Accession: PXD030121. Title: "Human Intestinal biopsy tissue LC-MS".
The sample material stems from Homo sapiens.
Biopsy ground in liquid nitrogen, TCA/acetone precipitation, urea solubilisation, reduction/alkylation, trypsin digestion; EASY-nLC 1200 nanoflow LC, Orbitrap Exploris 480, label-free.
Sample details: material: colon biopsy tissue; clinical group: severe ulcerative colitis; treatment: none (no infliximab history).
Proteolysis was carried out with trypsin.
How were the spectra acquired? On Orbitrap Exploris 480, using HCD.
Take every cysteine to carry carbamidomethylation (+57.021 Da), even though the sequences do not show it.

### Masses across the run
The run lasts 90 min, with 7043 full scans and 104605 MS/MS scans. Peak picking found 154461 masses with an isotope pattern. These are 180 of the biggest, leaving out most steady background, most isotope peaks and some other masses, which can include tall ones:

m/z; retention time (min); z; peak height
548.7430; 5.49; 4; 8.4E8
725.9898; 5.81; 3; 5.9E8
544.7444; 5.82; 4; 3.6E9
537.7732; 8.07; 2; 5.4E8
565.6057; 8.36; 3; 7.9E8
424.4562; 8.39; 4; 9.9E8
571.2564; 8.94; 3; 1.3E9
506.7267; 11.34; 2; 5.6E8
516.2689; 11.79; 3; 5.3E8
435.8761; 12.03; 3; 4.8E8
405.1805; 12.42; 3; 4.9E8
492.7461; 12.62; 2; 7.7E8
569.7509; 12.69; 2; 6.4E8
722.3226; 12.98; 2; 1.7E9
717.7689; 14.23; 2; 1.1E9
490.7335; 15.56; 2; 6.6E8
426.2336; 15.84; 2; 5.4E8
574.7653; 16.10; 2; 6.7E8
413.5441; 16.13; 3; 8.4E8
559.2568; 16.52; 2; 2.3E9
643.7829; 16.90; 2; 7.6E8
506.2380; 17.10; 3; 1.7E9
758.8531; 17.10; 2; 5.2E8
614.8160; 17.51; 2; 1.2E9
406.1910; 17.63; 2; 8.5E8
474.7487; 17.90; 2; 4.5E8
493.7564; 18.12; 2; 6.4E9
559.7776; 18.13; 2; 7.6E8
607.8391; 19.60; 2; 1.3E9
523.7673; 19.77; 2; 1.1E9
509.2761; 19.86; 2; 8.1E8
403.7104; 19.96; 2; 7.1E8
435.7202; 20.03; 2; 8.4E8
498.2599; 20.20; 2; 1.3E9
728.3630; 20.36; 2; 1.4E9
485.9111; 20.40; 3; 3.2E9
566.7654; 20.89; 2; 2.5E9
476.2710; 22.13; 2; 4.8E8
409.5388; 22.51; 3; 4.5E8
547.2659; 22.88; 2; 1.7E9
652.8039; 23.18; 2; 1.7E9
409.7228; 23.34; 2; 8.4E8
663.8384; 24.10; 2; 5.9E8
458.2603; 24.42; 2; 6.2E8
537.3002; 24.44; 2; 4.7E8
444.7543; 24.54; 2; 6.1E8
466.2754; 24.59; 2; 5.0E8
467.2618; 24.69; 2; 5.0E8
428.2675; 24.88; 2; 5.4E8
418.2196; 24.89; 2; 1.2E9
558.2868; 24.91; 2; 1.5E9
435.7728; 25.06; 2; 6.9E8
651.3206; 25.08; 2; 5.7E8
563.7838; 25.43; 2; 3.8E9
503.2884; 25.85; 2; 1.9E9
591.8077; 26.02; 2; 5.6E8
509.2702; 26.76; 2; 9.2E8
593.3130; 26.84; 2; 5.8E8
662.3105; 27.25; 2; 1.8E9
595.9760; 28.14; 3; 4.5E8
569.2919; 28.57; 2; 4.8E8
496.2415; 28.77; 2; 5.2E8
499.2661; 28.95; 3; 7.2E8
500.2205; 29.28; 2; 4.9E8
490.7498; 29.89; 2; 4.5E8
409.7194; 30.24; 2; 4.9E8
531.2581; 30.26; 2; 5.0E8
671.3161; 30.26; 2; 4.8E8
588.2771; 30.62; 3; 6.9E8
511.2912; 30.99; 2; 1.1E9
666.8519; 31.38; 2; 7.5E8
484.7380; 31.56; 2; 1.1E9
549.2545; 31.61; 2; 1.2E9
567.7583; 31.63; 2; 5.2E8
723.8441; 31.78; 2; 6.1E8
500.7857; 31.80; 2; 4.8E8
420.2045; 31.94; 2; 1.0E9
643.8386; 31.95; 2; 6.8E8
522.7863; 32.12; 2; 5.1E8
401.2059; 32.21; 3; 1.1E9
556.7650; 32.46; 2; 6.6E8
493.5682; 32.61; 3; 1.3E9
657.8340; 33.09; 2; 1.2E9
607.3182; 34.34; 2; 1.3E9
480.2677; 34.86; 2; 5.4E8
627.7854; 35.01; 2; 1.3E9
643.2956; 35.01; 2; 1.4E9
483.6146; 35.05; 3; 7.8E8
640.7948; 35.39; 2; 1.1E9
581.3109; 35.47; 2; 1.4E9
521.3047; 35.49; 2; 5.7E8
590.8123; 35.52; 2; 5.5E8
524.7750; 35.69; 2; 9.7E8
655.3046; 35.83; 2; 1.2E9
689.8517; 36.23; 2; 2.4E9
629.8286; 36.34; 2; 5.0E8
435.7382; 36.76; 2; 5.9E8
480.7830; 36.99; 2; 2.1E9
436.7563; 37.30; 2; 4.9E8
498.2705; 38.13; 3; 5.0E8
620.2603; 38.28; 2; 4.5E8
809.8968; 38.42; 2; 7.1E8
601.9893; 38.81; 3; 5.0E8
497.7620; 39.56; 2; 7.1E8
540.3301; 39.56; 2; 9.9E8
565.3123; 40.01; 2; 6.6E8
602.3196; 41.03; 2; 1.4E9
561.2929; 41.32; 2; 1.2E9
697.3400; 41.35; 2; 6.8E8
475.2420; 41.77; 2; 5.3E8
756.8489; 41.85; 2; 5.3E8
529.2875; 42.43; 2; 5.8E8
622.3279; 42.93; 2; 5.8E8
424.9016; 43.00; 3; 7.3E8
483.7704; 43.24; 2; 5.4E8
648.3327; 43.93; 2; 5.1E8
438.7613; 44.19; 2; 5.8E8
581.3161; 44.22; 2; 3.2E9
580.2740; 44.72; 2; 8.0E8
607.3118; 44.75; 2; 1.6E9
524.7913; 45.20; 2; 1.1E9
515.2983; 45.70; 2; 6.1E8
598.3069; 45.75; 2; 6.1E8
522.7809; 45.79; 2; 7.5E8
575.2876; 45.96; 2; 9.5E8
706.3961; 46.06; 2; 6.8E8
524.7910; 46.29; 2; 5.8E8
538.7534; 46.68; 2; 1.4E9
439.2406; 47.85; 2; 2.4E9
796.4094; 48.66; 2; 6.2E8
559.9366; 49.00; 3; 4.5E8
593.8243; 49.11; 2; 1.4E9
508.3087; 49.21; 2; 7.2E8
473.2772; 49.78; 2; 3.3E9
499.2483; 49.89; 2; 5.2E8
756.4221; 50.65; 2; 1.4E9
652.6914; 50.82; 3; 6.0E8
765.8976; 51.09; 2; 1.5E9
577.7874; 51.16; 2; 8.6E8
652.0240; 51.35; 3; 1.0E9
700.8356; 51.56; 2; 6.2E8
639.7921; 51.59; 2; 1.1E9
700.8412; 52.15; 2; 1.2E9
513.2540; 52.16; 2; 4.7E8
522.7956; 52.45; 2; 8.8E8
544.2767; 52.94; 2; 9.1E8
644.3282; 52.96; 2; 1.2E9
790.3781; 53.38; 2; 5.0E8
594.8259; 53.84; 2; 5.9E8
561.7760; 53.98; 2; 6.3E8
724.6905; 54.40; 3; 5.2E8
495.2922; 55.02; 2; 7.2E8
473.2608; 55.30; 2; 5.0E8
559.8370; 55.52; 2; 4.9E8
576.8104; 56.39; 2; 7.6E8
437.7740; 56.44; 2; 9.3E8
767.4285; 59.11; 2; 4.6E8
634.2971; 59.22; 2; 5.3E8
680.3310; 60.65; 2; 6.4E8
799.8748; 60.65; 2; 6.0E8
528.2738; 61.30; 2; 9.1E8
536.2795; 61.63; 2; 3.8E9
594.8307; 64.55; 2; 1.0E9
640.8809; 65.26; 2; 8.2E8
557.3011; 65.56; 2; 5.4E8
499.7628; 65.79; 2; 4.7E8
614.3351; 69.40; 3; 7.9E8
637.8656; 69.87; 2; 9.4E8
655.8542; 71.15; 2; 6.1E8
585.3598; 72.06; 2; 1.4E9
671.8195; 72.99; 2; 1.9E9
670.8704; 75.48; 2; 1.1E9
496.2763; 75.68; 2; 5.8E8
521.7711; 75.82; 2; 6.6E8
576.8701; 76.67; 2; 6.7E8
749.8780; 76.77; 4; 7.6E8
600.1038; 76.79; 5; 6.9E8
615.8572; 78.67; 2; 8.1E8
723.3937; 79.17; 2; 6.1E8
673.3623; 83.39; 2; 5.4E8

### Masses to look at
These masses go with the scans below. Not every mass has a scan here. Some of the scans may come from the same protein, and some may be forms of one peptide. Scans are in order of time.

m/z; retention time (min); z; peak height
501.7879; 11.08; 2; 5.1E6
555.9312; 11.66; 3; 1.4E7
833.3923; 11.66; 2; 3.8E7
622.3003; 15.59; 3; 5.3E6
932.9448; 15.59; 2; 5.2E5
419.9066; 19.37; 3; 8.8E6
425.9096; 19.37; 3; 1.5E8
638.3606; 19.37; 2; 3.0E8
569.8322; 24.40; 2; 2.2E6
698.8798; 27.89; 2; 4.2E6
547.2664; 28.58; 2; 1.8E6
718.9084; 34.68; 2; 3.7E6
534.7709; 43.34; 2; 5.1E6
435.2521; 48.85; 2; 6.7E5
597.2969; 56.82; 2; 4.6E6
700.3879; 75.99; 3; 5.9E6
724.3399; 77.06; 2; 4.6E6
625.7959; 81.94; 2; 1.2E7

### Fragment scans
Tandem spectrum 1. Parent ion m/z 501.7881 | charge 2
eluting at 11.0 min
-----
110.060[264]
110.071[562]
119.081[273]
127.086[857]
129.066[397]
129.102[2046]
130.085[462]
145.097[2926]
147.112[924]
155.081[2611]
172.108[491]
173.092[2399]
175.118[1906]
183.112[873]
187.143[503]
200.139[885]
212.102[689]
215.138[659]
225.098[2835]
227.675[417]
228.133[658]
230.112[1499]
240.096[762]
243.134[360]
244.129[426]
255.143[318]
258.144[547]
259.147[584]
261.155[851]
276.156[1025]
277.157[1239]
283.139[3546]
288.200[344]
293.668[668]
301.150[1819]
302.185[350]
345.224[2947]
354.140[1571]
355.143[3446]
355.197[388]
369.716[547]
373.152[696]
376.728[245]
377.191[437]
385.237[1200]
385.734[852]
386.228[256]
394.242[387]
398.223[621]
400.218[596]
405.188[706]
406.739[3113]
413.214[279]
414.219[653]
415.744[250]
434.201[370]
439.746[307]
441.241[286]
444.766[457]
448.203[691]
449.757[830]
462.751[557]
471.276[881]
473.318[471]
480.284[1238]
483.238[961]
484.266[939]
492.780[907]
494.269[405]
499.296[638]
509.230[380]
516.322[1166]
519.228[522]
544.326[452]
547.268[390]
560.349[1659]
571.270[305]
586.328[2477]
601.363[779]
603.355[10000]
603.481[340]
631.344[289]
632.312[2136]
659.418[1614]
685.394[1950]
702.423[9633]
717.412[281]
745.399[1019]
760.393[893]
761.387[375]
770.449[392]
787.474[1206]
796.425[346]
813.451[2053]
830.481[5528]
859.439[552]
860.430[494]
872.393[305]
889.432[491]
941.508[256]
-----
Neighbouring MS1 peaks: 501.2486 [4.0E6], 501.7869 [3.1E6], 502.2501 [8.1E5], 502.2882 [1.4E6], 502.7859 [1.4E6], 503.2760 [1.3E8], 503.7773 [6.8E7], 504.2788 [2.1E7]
Marked peaks:
175.118 y1
288.200 y2
345.224 y3
516.322 y4
603.355 y5
302.185 y5^2+
702.423 y6
830.481 y7
415.744 y7^2+
173.092 b2
301.150 b3
400.218 b4
499.296 y4-NH3
586.328 y5-NH3
293.668 y5-NH3^2+
685.394 y6-NH3
813.451 y7-NH3
406.739 y7-H2O^2+
155.081 b2-H2O
283.139 b3-H2O
145.097 a2
492.780 parent-H2O^2+
200.139 int. QV-CO
212.102 int. TQ-H2O
228.133 int. QV
230.112 int. TQ
Proposed peptide: ATQVSK(carb)GIR - 90%
Source protein: Gelsolin (GSN, P06396)

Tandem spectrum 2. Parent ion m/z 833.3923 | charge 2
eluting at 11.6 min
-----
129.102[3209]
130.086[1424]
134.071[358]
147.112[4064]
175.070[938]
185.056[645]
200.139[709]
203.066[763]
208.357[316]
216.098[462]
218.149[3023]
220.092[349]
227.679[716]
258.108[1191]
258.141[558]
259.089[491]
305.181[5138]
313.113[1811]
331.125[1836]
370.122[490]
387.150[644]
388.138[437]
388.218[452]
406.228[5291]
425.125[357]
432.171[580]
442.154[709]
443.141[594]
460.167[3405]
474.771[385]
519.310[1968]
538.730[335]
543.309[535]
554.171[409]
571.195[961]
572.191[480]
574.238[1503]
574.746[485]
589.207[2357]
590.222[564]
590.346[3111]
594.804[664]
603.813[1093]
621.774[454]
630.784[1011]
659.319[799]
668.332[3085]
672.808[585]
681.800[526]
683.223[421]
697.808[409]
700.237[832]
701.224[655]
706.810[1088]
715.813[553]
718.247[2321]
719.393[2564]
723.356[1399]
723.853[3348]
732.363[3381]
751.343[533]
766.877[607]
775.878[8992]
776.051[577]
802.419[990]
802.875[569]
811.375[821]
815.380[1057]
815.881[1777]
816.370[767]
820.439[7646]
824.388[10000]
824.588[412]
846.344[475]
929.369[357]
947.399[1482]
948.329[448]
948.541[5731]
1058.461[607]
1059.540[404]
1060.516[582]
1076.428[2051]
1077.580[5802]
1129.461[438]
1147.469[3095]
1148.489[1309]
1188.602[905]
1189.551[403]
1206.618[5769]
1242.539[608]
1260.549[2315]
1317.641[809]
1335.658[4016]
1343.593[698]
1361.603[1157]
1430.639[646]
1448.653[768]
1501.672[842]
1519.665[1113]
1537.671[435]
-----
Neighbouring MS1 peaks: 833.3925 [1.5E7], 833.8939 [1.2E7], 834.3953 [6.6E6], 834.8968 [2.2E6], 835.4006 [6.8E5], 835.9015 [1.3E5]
Marked peaks:
147.112 y1
218.149 y2
305.181 y3
406.228 y4
519.310 y5
590.346 y6
719.393 y7
820.439 y8
948.541 y9
474.771 y9^2+
1077.580 y10
1206.618 y11
603.813 y11^2+
1335.658 y12
668.332 y12^2+
732.363 y13^2+
775.878 y14^2+
203.066 b2
331.125 b3
460.167 b4
589.207 b5
718.247 b6
846.344 b7
947.399 b8
1076.428 b9
1147.469 b10
574.238 b10^2+
1260.549 b11
630.784 b11^2+
1361.603 b12
1448.653 b13
1519.665 b14
129.102 y1-H2O
130.086 y1-NH3
200.139 y2-H2O
388.218 y4-H2O
802.419 y8-H2O
1188.602 y11-H2O
594.804 y11-H2O^2+
1317.641 y12-H2O
659.319 y12-H2O^2+
723.356 y13-H2O^2+
723.853 y13-NH3^2+
766.877 y14-H2O^2+
185.056 b2-H2O
313.113 b3-H2O
442.154 b4-H2O
443.141 b4-NH3
571.195 b5-H2O
572.191 b5-NH3
700.237 b6-H2O
701.224 b6-NH3
929.369 b8-H2O
1129.461 b10-H2O
1242.539 b11-H2O
621.774 b11-H2O^2+
1343.593 b12-H2O
1430.639 b13-H2O
715.813 b13-H2O^2+
1501.672 b14-H2O
751.343 b14-H2O^2+
175.070 a2
432.171 a4
824.388 parent-H2O^2+
216.098 int. SQ
258.108 int. QE
259.089 int. EE
387.150 int. QEE
Proposed peptide: DSQEEEKTEALTSAK - 99%
Source protein: Gelsolin (GSN, P06396)

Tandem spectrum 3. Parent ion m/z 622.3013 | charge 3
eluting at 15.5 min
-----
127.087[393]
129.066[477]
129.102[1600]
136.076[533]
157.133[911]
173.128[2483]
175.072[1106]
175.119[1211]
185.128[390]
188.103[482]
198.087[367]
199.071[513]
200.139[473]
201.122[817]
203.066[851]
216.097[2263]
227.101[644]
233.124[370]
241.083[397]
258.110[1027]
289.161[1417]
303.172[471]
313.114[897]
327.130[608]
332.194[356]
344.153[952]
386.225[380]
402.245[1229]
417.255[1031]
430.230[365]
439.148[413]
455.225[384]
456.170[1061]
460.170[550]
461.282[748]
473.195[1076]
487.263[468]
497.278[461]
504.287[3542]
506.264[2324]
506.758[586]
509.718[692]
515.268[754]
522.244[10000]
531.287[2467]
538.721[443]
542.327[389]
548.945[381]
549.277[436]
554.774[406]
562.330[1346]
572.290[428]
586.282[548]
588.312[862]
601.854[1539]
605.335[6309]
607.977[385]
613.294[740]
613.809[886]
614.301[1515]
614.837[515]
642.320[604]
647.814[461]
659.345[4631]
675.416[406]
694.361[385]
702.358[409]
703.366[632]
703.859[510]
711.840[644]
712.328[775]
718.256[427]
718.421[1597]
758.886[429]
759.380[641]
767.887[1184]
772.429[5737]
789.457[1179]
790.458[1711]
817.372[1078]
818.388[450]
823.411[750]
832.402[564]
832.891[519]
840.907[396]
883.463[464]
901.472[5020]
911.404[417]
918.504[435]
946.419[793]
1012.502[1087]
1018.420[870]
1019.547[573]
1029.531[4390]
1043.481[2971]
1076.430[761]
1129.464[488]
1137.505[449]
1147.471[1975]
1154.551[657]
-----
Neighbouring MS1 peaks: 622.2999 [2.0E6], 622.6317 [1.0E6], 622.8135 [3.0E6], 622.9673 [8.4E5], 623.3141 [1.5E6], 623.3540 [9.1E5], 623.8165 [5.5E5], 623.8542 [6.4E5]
Relative to scan 2, the neutral mass is about 199.11 Da heavier. Shared peaks include that scan's b2, b4, b6, b9 and b10. Shifted by that mass: scan 2's y2 to 417.255 (y3 here), y3 to 504.287 (y4 here), y4 to 605.335 (y5 here), y5 to 718.421 (y6 here), y6 to 789.457 (y7 here).
Marked peaks:
175.119 y1
417.255 y3
504.287 y4
605.335 y5
303.172 y5^2+
718.421 y6
789.457 y7
918.504 y8
1019.547 y9
703.366 y12^2+
767.887 y13^2+
203.066 b2
460.170 b4
718.256 b6
1076.430 b9
538.721 b9^2+
1147.471 b10
487.263 y4-NH3
588.312 y5-NH3
772.429 y7-NH3
386.225 y7-H2O^2+
901.472 y8-NH3
694.361 y12-H2O^2+
758.886 y13-H2O^2+
759.380 y13-NH3^2+
823.411 y14-NH3^2+
313.114 b3-H2O
1129.464 b10-H2O
175.072 a2
430.230 int. KTEA
Proposed peptide: DSQEEEKTEALTSAK(carb)R - 90%
Source protein: Gelsolin (GSN, P06396)

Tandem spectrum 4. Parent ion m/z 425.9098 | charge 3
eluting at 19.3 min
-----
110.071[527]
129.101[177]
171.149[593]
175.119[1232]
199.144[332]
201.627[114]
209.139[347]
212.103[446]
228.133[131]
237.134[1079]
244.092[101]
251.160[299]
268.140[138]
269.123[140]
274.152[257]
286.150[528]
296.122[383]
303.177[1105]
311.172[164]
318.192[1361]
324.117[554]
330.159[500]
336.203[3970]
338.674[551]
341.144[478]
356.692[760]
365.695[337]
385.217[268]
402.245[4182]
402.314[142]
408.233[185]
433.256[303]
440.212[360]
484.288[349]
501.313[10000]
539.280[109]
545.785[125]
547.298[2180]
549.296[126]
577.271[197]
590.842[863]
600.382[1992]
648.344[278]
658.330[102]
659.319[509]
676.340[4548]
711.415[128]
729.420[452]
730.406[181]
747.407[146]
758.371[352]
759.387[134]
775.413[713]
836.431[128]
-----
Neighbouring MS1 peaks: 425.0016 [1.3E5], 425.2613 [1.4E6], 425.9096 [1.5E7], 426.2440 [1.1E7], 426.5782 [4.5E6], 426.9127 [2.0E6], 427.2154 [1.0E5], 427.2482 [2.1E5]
Marked peaks:
175.119 y1
303.177 y2
402.245 y3
201.627 y3^2+
501.313 y4
251.160 y4^2+
600.382 y5
729.420 y6
237.134 b2
336.203 b3
433.256 b4
547.298 b5
274.152 b5^2+
676.340 b6
338.674 b6^2+
775.413 b7
286.150 y2-NH3
385.217 y3-NH3
484.288 y4-NH3
711.415 y6-H2O
318.192 b3-H2O
658.330 b6-H2O
659.319 b6-NH3
330.159 b6-NH3^2+
209.139 a2
648.344 a6
171.149 int. VV-CO
199.144 int. VV
212.103 int. PN
228.133 int. VQ
244.092 int. NE
311.172 int. VPN
341.144 int. PNE
440.212 int. VPNE
539.280 int. PNEVV
110.071 imm H
Proposed peptide: HVVPNEVVVQR - 99%
Source protein: Gelsolin (GSN, P06396)

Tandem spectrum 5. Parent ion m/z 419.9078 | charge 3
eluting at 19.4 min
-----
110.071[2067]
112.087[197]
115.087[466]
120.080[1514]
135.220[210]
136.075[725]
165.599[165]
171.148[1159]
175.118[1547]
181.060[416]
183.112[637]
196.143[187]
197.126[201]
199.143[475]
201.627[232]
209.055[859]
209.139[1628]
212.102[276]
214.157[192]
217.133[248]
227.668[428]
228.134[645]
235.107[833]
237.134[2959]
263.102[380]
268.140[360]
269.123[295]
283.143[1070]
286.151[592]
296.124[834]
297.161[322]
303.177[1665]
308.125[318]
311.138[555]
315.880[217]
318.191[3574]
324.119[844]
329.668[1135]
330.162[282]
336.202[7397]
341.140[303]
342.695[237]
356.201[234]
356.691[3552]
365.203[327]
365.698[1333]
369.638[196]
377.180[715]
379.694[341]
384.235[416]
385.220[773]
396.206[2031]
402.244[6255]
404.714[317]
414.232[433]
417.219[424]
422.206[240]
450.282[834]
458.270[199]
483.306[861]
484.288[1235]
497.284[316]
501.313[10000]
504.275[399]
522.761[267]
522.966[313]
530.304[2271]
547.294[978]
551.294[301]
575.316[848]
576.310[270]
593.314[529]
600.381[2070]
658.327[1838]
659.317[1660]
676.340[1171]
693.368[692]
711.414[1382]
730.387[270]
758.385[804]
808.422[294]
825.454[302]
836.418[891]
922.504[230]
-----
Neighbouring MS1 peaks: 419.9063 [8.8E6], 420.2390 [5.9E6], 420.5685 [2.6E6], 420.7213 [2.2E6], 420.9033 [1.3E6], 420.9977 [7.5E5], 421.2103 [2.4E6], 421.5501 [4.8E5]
Relative to scan 4, this peptide measures about 18.01 Da lighter. Shared peaks include scan 4's b3, b5, y1, y2, y3, y3^2+, y4 and y5. Shifted by that mass, divided by the ion's charge: scan 4's b6 to 658.327, b6^2+ to 329.668, y6 to 711.414.
Marked peaks:
175.118 y1
303.177 y2
402.244 y3
201.627 y3^2+
501.313 y4
600.381 y5
711.414 y6
825.454 y7
922.504 y8
237.134 b2
336.202 b3
217.133 b4^2+
547.294 b5
658.327 b6
329.668 b6^2+
286.151 y2-NH3
384.235 y3-H2O
385.220 y3-NH3
483.306 y4-H2O
484.288 y4-NH3
808.422 y7-NH3
404.714 y7-NH3^2+
318.191 b3-H2O
209.139 a2
414.232 parent-NH3^3+
171.148 int. VV-CO
197.126 int. VP
199.143 int. VV
212.102 int. PN
228.134 int. VQ
422.206 int. VPNE(-h2o)
110.071 imm H
112.087 imm R-NH3
Proposed peptide: HVVPNE(-h2o)VVVQR - 90%
Source protein: Gelsolin (GSN, P06396)

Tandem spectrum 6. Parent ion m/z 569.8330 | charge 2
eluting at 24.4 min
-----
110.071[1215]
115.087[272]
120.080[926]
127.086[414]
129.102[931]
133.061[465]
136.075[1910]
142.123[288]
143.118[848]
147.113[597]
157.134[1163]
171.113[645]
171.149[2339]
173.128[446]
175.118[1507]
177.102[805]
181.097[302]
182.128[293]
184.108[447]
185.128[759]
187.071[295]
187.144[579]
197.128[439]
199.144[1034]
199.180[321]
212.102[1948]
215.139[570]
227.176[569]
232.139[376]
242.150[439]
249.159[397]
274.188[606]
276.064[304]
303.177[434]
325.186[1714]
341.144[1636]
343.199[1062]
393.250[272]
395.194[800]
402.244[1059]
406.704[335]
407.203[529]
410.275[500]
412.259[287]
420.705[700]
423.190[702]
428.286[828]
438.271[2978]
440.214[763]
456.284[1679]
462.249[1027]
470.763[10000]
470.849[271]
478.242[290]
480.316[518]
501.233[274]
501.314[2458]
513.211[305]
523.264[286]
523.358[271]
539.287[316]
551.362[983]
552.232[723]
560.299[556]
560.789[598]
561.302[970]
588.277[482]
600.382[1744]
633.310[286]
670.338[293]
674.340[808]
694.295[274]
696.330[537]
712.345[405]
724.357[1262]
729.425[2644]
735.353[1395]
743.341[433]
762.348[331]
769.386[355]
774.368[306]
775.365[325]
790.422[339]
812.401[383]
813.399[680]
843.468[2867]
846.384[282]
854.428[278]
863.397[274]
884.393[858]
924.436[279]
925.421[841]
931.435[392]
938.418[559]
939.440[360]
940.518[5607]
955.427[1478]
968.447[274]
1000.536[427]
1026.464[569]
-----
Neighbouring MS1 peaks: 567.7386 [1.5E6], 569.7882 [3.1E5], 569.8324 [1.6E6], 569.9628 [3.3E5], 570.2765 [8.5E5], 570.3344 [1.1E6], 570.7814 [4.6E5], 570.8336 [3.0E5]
Against scan 4, the neutral mass is about 137.06 Da lighter. Shared peaks include scan 4's y1, y2, y3, y4, y5 and y6. Shifted by that mass: scan 4's b3 to 199.144 (b2 here), b6 to 539.287 (b5 here).
Marked peaks:
175.118 y1
303.177 y2
402.244 y3
501.314 y4
600.382 y5
729.425 y6
843.468 y7
940.518 y8
470.763 y8^2+
199.144 b2
539.287 b5
462.249 y8-NH3^2+
171.149 a2
341.144 int. PNE
440.214 int. VPNE
Proposed peptide: VVPNEVVVQR - 99%
Source protein: Gelsolin (GSN, P06396)

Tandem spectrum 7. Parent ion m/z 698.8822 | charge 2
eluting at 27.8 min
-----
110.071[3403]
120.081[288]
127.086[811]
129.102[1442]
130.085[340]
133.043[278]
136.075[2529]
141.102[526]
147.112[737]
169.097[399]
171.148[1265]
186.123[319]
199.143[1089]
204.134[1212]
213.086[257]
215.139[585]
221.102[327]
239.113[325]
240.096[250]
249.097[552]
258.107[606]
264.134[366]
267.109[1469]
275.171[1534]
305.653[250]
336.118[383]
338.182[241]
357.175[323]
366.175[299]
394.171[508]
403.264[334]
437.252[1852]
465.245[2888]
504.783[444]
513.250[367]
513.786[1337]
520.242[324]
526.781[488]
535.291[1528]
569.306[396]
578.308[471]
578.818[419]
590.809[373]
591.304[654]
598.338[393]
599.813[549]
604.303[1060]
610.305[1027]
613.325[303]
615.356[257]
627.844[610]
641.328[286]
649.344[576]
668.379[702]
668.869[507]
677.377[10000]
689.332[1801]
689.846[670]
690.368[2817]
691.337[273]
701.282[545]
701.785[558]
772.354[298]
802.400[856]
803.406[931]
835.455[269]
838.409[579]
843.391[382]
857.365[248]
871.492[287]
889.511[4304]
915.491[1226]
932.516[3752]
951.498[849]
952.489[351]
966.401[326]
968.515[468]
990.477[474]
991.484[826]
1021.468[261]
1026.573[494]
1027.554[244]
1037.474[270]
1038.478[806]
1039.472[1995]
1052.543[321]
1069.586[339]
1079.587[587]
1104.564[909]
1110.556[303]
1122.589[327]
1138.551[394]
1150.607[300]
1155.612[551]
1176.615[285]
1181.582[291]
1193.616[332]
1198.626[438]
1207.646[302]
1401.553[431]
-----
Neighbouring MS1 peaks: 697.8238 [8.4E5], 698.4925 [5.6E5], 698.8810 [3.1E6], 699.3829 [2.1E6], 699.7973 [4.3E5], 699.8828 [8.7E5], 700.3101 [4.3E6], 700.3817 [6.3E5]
Marked peaks:
147.112 y1
204.134 y2
275.171 y3
835.455 y7
932.516 y8
1069.586 y9
535.291 y9^2+
1198.626 y10
599.813 y10^2+
649.344 y11^2+
199.143 b2
465.245 b4
691.337 b6
838.409 b7
951.498 b8
1122.589 b9
1193.616 b10
129.102 y1-H2O
130.085 y1-NH3
186.123 y2-H2O
915.491 y8-NH3
1052.543 y9-NH3
526.781 y9-NH3^2+
1181.582 y10-NH3
590.809 y10-H2O^2+
591.304 y10-NH3^2+
1104.564 b9-H2O
1176.615 b10-NH3
171.148 a2
437.252 a4
690.368 parent-NH3^2+
366.175 int. VEH
110.071 imm H
120.081 imm F
Proposed peptide: VVEHPEFLK(carb)AGK - 85%
Source protein: Gelsolin (GSN, P06396)

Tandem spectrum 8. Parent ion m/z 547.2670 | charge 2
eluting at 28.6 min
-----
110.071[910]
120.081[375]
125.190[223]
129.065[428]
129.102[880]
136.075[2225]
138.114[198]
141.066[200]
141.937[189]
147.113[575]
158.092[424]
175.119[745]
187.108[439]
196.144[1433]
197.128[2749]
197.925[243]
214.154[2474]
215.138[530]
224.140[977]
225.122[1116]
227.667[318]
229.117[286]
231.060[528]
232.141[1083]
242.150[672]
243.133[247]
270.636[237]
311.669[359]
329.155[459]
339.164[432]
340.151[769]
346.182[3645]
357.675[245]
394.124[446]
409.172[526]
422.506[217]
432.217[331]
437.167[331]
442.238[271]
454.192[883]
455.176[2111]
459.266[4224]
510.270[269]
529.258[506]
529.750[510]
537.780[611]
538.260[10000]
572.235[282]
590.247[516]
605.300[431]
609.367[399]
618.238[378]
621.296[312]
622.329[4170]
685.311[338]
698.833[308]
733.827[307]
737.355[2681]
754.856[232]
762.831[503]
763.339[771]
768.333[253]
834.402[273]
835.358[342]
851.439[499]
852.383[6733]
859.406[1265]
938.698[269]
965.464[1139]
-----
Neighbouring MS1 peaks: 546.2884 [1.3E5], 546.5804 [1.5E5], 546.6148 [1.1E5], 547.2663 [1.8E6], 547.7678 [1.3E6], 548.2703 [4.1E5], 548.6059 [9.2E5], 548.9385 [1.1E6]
Marked peaks:
175.119 y1
232.141 y2
346.182 y3
459.266 y4
622.329 y5
311.669 y5^2+
737.355 y6
852.383 y7
965.464 y8
242.150 b2
158.092 y1-NH3
329.155 y3-NH3
442.238 y4-NH3
605.300 y5-NH3
835.358 y7-NH3
224.140 b2-H2O
225.122 b2-NH3
339.164 b3-H2O
340.151 b3-NH3
454.192 b4-H2O
455.176 b4-NH3
618.238 b5-NH3
214.154 a2
538.260 parent-H2O^2+
229.117 int. LD
231.060 int. DD
394.124 int. DDY
136.075 imm Y
Proposed peptide: QLDDYLNGR - 99%
Source protein: Gelsolin (GSN, P06396)

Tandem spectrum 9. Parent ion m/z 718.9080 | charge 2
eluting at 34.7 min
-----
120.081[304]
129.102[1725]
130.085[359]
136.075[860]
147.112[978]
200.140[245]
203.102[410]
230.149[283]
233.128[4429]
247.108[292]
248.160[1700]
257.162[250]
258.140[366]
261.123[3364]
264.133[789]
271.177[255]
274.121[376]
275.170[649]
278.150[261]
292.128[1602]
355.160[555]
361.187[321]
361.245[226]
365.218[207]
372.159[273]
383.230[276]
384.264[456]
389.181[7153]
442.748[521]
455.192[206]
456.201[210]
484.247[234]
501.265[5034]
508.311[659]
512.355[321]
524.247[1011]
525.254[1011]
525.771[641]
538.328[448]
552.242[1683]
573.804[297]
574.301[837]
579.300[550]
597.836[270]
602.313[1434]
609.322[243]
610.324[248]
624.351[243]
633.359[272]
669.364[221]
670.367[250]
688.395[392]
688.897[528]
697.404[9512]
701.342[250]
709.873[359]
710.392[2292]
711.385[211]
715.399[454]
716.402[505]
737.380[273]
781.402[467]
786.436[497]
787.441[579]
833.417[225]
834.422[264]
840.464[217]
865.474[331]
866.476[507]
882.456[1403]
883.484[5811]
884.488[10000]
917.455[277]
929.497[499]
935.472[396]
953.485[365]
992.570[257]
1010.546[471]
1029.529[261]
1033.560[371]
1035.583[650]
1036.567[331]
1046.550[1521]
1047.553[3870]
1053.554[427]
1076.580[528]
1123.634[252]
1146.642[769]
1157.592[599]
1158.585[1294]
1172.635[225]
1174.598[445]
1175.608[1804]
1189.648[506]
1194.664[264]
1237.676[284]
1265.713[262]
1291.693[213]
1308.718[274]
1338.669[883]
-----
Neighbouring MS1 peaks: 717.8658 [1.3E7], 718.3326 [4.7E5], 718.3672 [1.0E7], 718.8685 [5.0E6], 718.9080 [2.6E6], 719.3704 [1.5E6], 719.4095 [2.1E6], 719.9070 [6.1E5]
Marked peaks:
147.112 y1
248.160 y2
361.245 y3
508.311 y4
781.402 y7
882.456 y8
1053.554 y9
1237.676 y11
1308.718 y12
200.140 b2
271.177 b3
384.264 b4
929.497 b9
1076.580 b10
1189.648 b11
129.102 y1-H2O
130.085 y1-NH3
230.149 y2-H2O
1291.693 y12-NH3
538.328 b5-NH3
1172.635 b11-NH3
710.392 parent-NH3^2+
120.081 imm F
Proposed peptide: KAALK(carb)TASDFITK - 40%
Source protein: Gelsolin (GSN, P06396), if the peptide is right

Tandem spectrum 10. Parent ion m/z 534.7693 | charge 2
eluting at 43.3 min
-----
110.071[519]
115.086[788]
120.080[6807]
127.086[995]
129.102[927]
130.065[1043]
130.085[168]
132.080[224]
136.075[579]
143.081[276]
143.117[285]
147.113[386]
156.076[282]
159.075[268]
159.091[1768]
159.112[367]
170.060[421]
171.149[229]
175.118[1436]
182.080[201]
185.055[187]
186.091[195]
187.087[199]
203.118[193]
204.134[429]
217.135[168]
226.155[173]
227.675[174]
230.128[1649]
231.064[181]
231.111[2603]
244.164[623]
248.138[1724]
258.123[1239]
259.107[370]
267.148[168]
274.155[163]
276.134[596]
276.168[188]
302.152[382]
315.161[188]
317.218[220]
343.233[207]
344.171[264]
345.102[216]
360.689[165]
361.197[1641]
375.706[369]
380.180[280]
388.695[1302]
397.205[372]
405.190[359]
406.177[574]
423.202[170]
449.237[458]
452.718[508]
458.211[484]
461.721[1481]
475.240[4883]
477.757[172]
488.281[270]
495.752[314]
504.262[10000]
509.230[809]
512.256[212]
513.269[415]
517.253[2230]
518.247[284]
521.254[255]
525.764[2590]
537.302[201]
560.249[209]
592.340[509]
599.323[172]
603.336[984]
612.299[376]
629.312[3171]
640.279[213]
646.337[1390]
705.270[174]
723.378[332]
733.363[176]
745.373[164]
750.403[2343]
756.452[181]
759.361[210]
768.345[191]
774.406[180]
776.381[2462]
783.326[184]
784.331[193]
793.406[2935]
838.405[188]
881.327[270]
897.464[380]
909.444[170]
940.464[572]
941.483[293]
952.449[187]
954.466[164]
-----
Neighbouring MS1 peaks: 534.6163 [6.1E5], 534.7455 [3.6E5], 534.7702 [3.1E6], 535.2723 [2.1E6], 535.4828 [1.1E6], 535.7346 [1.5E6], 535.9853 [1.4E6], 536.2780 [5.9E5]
Marked peaks:
175.118 y1
361.197 y2
475.240 y3
646.337 y4
793.406 y5
397.205 y5^2+
940.464 y6
276.134 b2
423.202 b3
344.171 y2-NH3
458.211 y3-NH3
629.312 y4-NH3
315.161 y4-NH3^2+
776.381 y5-NH3
388.695 y5-NH3^2+
258.123 b2-H2O
259.107 b2-NH3
405.190 b3-H2O
406.177 b3-NH3
248.138 a2
525.764 parent-H2O^2+
120.080 imm F
159.091 imm W
Proposed peptide: QFFK(carb)NWR - 90%
Source protein: Gelsolin (GSN, P06396)

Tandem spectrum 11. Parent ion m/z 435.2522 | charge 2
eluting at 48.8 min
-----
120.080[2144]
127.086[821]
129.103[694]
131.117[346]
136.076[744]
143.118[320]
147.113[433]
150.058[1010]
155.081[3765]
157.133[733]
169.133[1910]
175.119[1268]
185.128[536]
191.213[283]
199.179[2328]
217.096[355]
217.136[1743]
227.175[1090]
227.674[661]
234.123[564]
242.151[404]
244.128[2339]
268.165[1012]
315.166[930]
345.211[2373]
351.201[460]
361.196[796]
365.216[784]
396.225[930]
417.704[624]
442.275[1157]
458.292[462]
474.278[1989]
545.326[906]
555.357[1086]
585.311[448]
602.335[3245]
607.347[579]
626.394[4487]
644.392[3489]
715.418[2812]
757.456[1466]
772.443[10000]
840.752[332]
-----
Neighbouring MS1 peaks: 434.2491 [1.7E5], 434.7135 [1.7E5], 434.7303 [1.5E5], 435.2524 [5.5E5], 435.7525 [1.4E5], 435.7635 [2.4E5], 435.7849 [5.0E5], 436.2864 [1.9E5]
Marked peaks:
175.119 y1
361.196 y2
474.278 y3
602.335 y4
715.418 y5
772.443 y6
155.081 b2
268.165 b3
396.225 b4
585.311 y4-NH3
127.086 a2
242.151 int. LQ
Proposed peptide: PGLQIWR - 99%
Source protein: Gelsolin (GSN, P06396) (or a close relative)

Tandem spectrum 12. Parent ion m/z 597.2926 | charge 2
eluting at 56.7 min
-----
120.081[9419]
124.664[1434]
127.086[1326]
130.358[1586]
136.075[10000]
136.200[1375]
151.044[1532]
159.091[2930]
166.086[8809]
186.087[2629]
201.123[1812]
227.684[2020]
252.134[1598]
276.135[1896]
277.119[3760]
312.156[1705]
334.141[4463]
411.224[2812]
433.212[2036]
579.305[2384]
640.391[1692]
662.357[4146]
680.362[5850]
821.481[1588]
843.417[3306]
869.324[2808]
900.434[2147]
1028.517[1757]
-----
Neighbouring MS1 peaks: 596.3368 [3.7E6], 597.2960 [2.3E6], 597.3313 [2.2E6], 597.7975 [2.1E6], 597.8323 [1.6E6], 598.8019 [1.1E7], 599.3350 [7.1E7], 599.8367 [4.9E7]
Marked peaks:
166.086 y1
411.224 b4
579.305 b6
680.362 b7
843.417 b8
900.434 b9
1028.517 b10
276.135 y2-H2O
277.119 y2-NH3
334.141 y3-NH3
662.357 b7-H2O
186.087 int. GQ
312.156 int. PVD
120.081 imm F
136.075 imm Y
Proposed peptide: VPVDPATYGQF - 98%
Source protein: Gelsolin (GSN, P06396)

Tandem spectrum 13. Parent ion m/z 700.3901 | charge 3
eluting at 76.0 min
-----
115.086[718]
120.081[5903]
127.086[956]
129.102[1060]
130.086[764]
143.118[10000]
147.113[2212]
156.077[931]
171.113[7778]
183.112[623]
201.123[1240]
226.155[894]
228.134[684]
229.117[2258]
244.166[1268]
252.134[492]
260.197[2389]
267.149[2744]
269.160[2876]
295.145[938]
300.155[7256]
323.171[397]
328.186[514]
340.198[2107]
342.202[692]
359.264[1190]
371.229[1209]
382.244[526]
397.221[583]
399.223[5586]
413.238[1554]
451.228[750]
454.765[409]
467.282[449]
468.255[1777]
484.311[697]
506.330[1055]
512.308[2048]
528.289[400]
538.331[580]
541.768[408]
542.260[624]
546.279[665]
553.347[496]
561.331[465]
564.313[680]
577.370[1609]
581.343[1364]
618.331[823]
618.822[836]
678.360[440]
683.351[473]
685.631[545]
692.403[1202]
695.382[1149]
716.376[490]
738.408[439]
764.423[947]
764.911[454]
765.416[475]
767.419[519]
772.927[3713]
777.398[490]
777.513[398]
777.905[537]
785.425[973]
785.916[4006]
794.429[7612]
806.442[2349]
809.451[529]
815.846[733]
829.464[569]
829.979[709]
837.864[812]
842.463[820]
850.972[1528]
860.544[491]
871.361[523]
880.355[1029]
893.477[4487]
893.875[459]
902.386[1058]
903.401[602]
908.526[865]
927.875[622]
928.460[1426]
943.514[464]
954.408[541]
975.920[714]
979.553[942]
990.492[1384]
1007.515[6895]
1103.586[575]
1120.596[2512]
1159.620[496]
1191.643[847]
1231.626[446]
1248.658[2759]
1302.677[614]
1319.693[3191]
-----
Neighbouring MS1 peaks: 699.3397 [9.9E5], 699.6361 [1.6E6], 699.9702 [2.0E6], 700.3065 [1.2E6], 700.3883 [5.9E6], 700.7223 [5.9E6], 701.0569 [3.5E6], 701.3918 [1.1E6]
Marked peaks:
147.113 y1
260.197 y2
359.264 y3
506.330 y4
577.370 y5
692.403 y6
806.442 y7
893.477 y8
1007.515 y9
1120.596 y10
1191.643 y11
1248.658 y12
1319.693 y13
794.429 y15^2+
850.972 y16^2+
171.113 b2
300.155 b3
399.223 b4
512.308 b5
908.526 b9
454.765 b9^2+
979.553 b10
129.102 y1-H2O
130.086 y1-NH3
990.492 y9-NH3
1231.626 y12-NH3
1302.677 y13-NH3
785.425 y15-H2O^2+
785.916 y15-NH3^2+
842.463 y16-NH3^2+
695.382 b14-H2O^2+
143.118 a2
371.229 a4
484.311 a5
201.123 int. VE-CO
228.134 int. LN
229.117 int. VE
269.160 int. PK(carb)
328.186 int. VEV
340.198 int. PK(carb)A
342.202 int. EVL
382.244 int. LPK(carb)
397.221 int. PK(carb)AG
468.255 int. PK(carb)AGA
581.343 int. PK(carb)AGAL
120.081 imm F
Proposed peptide: AVEVLPK(carb)AGALNSNDAFVLK - 90%
Source protein: Gelsolin (GSN, P06396)

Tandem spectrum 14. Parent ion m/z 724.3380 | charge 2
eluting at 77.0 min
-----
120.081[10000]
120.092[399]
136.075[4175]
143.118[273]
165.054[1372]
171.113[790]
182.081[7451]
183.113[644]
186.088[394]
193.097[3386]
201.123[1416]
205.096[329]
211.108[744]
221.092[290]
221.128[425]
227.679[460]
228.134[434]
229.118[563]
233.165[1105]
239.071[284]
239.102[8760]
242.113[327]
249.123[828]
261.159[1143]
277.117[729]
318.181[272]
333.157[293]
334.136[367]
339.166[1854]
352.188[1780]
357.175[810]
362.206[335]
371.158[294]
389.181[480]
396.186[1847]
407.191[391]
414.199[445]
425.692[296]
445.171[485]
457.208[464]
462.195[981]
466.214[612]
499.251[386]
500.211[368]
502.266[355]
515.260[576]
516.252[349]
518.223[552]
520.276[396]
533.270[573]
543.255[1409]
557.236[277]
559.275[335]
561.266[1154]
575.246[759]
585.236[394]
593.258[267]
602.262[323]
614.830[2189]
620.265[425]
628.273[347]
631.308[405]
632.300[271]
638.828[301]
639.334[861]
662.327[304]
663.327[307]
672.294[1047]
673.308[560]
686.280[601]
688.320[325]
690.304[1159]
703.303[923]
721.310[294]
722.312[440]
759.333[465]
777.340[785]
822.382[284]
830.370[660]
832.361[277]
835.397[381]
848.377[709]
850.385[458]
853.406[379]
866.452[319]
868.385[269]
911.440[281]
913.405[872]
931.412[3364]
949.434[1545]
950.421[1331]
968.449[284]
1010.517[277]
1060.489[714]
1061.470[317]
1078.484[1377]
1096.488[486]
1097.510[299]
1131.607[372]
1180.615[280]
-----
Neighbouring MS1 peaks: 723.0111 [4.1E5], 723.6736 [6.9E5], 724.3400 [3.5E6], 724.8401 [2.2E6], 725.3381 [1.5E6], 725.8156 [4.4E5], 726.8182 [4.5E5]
Marked peaks:
182.081 y1
239.102 y2
352.188 y3
499.251 y4
229.118 b2
357.175 b3
414.199 b4
561.266 b5
690.304 b6
777.340 b7
848.377 b8
949.434 b9
1096.488 b10
221.092 y2-H2O
211.108 b2-H2O
339.166 b3-H2O
396.186 b4-H2O
543.255 b5-H2O
672.294 b6-H2O
759.333 b7-H2O
830.370 b8-H2O
931.412 b9-H2O
1078.484 b10-H2O
201.123 a2
533.270 a5
143.118 int. LG-CO
171.113 int. LG
186.088 int. QG
205.096 int. GF
221.128 int. TF-CO
228.134 int. VQ
233.165 int. FL-CO
249.123 int. TF
261.159 int. FL
277.117 int. FE
318.181 int. FLG
333.157 int. QGF
334.136 int. GFE
362.206 int. TFL
407.191 int. SATF
462.195 int. QGFE
120.081 imm F
136.075 imm Y
Proposed peptide: EVQGFESATFLGY - 99%
Source protein: Gelsolin (GSN, P06396)

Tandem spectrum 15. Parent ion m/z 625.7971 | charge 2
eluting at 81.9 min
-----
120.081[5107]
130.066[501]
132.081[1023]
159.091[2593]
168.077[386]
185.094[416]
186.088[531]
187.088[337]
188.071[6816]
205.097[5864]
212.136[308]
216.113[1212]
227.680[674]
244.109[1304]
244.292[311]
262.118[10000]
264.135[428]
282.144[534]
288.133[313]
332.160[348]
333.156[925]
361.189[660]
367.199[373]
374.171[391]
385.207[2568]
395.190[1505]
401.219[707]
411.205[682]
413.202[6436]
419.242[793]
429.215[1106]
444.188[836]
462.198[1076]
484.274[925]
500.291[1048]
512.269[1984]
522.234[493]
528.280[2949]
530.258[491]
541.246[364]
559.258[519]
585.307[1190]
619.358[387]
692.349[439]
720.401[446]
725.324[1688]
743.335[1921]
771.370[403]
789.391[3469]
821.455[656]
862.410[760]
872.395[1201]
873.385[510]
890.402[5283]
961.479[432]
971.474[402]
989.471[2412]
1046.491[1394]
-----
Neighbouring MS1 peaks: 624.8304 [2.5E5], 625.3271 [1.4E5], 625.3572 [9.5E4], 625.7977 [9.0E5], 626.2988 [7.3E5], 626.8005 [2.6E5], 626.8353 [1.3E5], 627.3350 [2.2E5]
Marked peaks:
205.097 y1
262.118 y2
361.189 y3
789.391 y7
186.088 b2
333.156 b3
462.198 b4
559.258 b5
743.335 b7
890.402 b8
989.471 b9
1046.491 b10
187.088 y1-H2O
244.109 y2-H2O
168.077 b2-H2O
444.188 b4-H2O
541.246 b5-H2O
725.324 b7-H2O
872.395 b8-H2O
873.385 b8-NH3
862.410 a8
961.479 a9
185.094 int. PS
264.135 int. PPS-H2O
282.144 int. PPS
332.160 int. PSF
374.171 int. FEP
429.215 int. PPSF
528.280 int. PPSFV
120.081 imm F
159.091 imm W
Proposed peptide: QGFEPPSFVGW - 99%
Source protein: Gelsolin (GSN, P06396)

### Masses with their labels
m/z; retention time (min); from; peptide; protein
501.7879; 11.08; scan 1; ATQVSK(carb)GIR; GSN
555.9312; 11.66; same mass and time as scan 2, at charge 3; DSQEEEKTEALTSAK; GSN
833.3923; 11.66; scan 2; DSQEEEKTEALTSAK; GSN
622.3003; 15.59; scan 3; DSQEEEKTEALTSAK(carb)R; GSN
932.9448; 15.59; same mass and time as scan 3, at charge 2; DSQEEEKTEALTSAK(carb)R; GSN
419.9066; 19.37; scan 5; HVVPNE(-h2o)VVVQR; GSN
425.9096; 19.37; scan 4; HVVPNEVVVQR; GSN
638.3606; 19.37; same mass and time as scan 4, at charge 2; HVVPNEVVVQR; GSN
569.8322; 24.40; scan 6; VVPNEVVVQR; GSN
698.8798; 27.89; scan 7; VVEHPEFLK(carb)AGK; GSN
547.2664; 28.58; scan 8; QLDDYLNGR; GSN
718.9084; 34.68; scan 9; KAALK(carb)TASDFITK (only a guess); GSN, if the peptide is right
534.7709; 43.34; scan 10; QFFK(carb)NWR; GSN
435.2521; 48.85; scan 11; PGLQIWR; GSN (or a close relative)
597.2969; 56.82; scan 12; VPVDPATYGQF; GSN
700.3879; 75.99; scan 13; AVEVLPK(carb)AGALNSNDAFVLK; GSN
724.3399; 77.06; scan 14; EVQGFESATFLGY; GSN
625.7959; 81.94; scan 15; QGFEPPSFVGW; GSN

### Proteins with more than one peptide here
- Scans 1, 2, 3, 4, 5, 6, 7, 8, 10, 11, 12, 13, 14 and 15: 13 peptides of Gelsolin (GSN, P06396). These scans cover residues 53-64, 66-72, 134-142, 148-160, 178-188, 240-248, 391-397, 458-468, 578-597, 714-729 and 749-759 of its 782 residues. 1 of the peptides could also come from a close relative. Scan 9 may belong here too.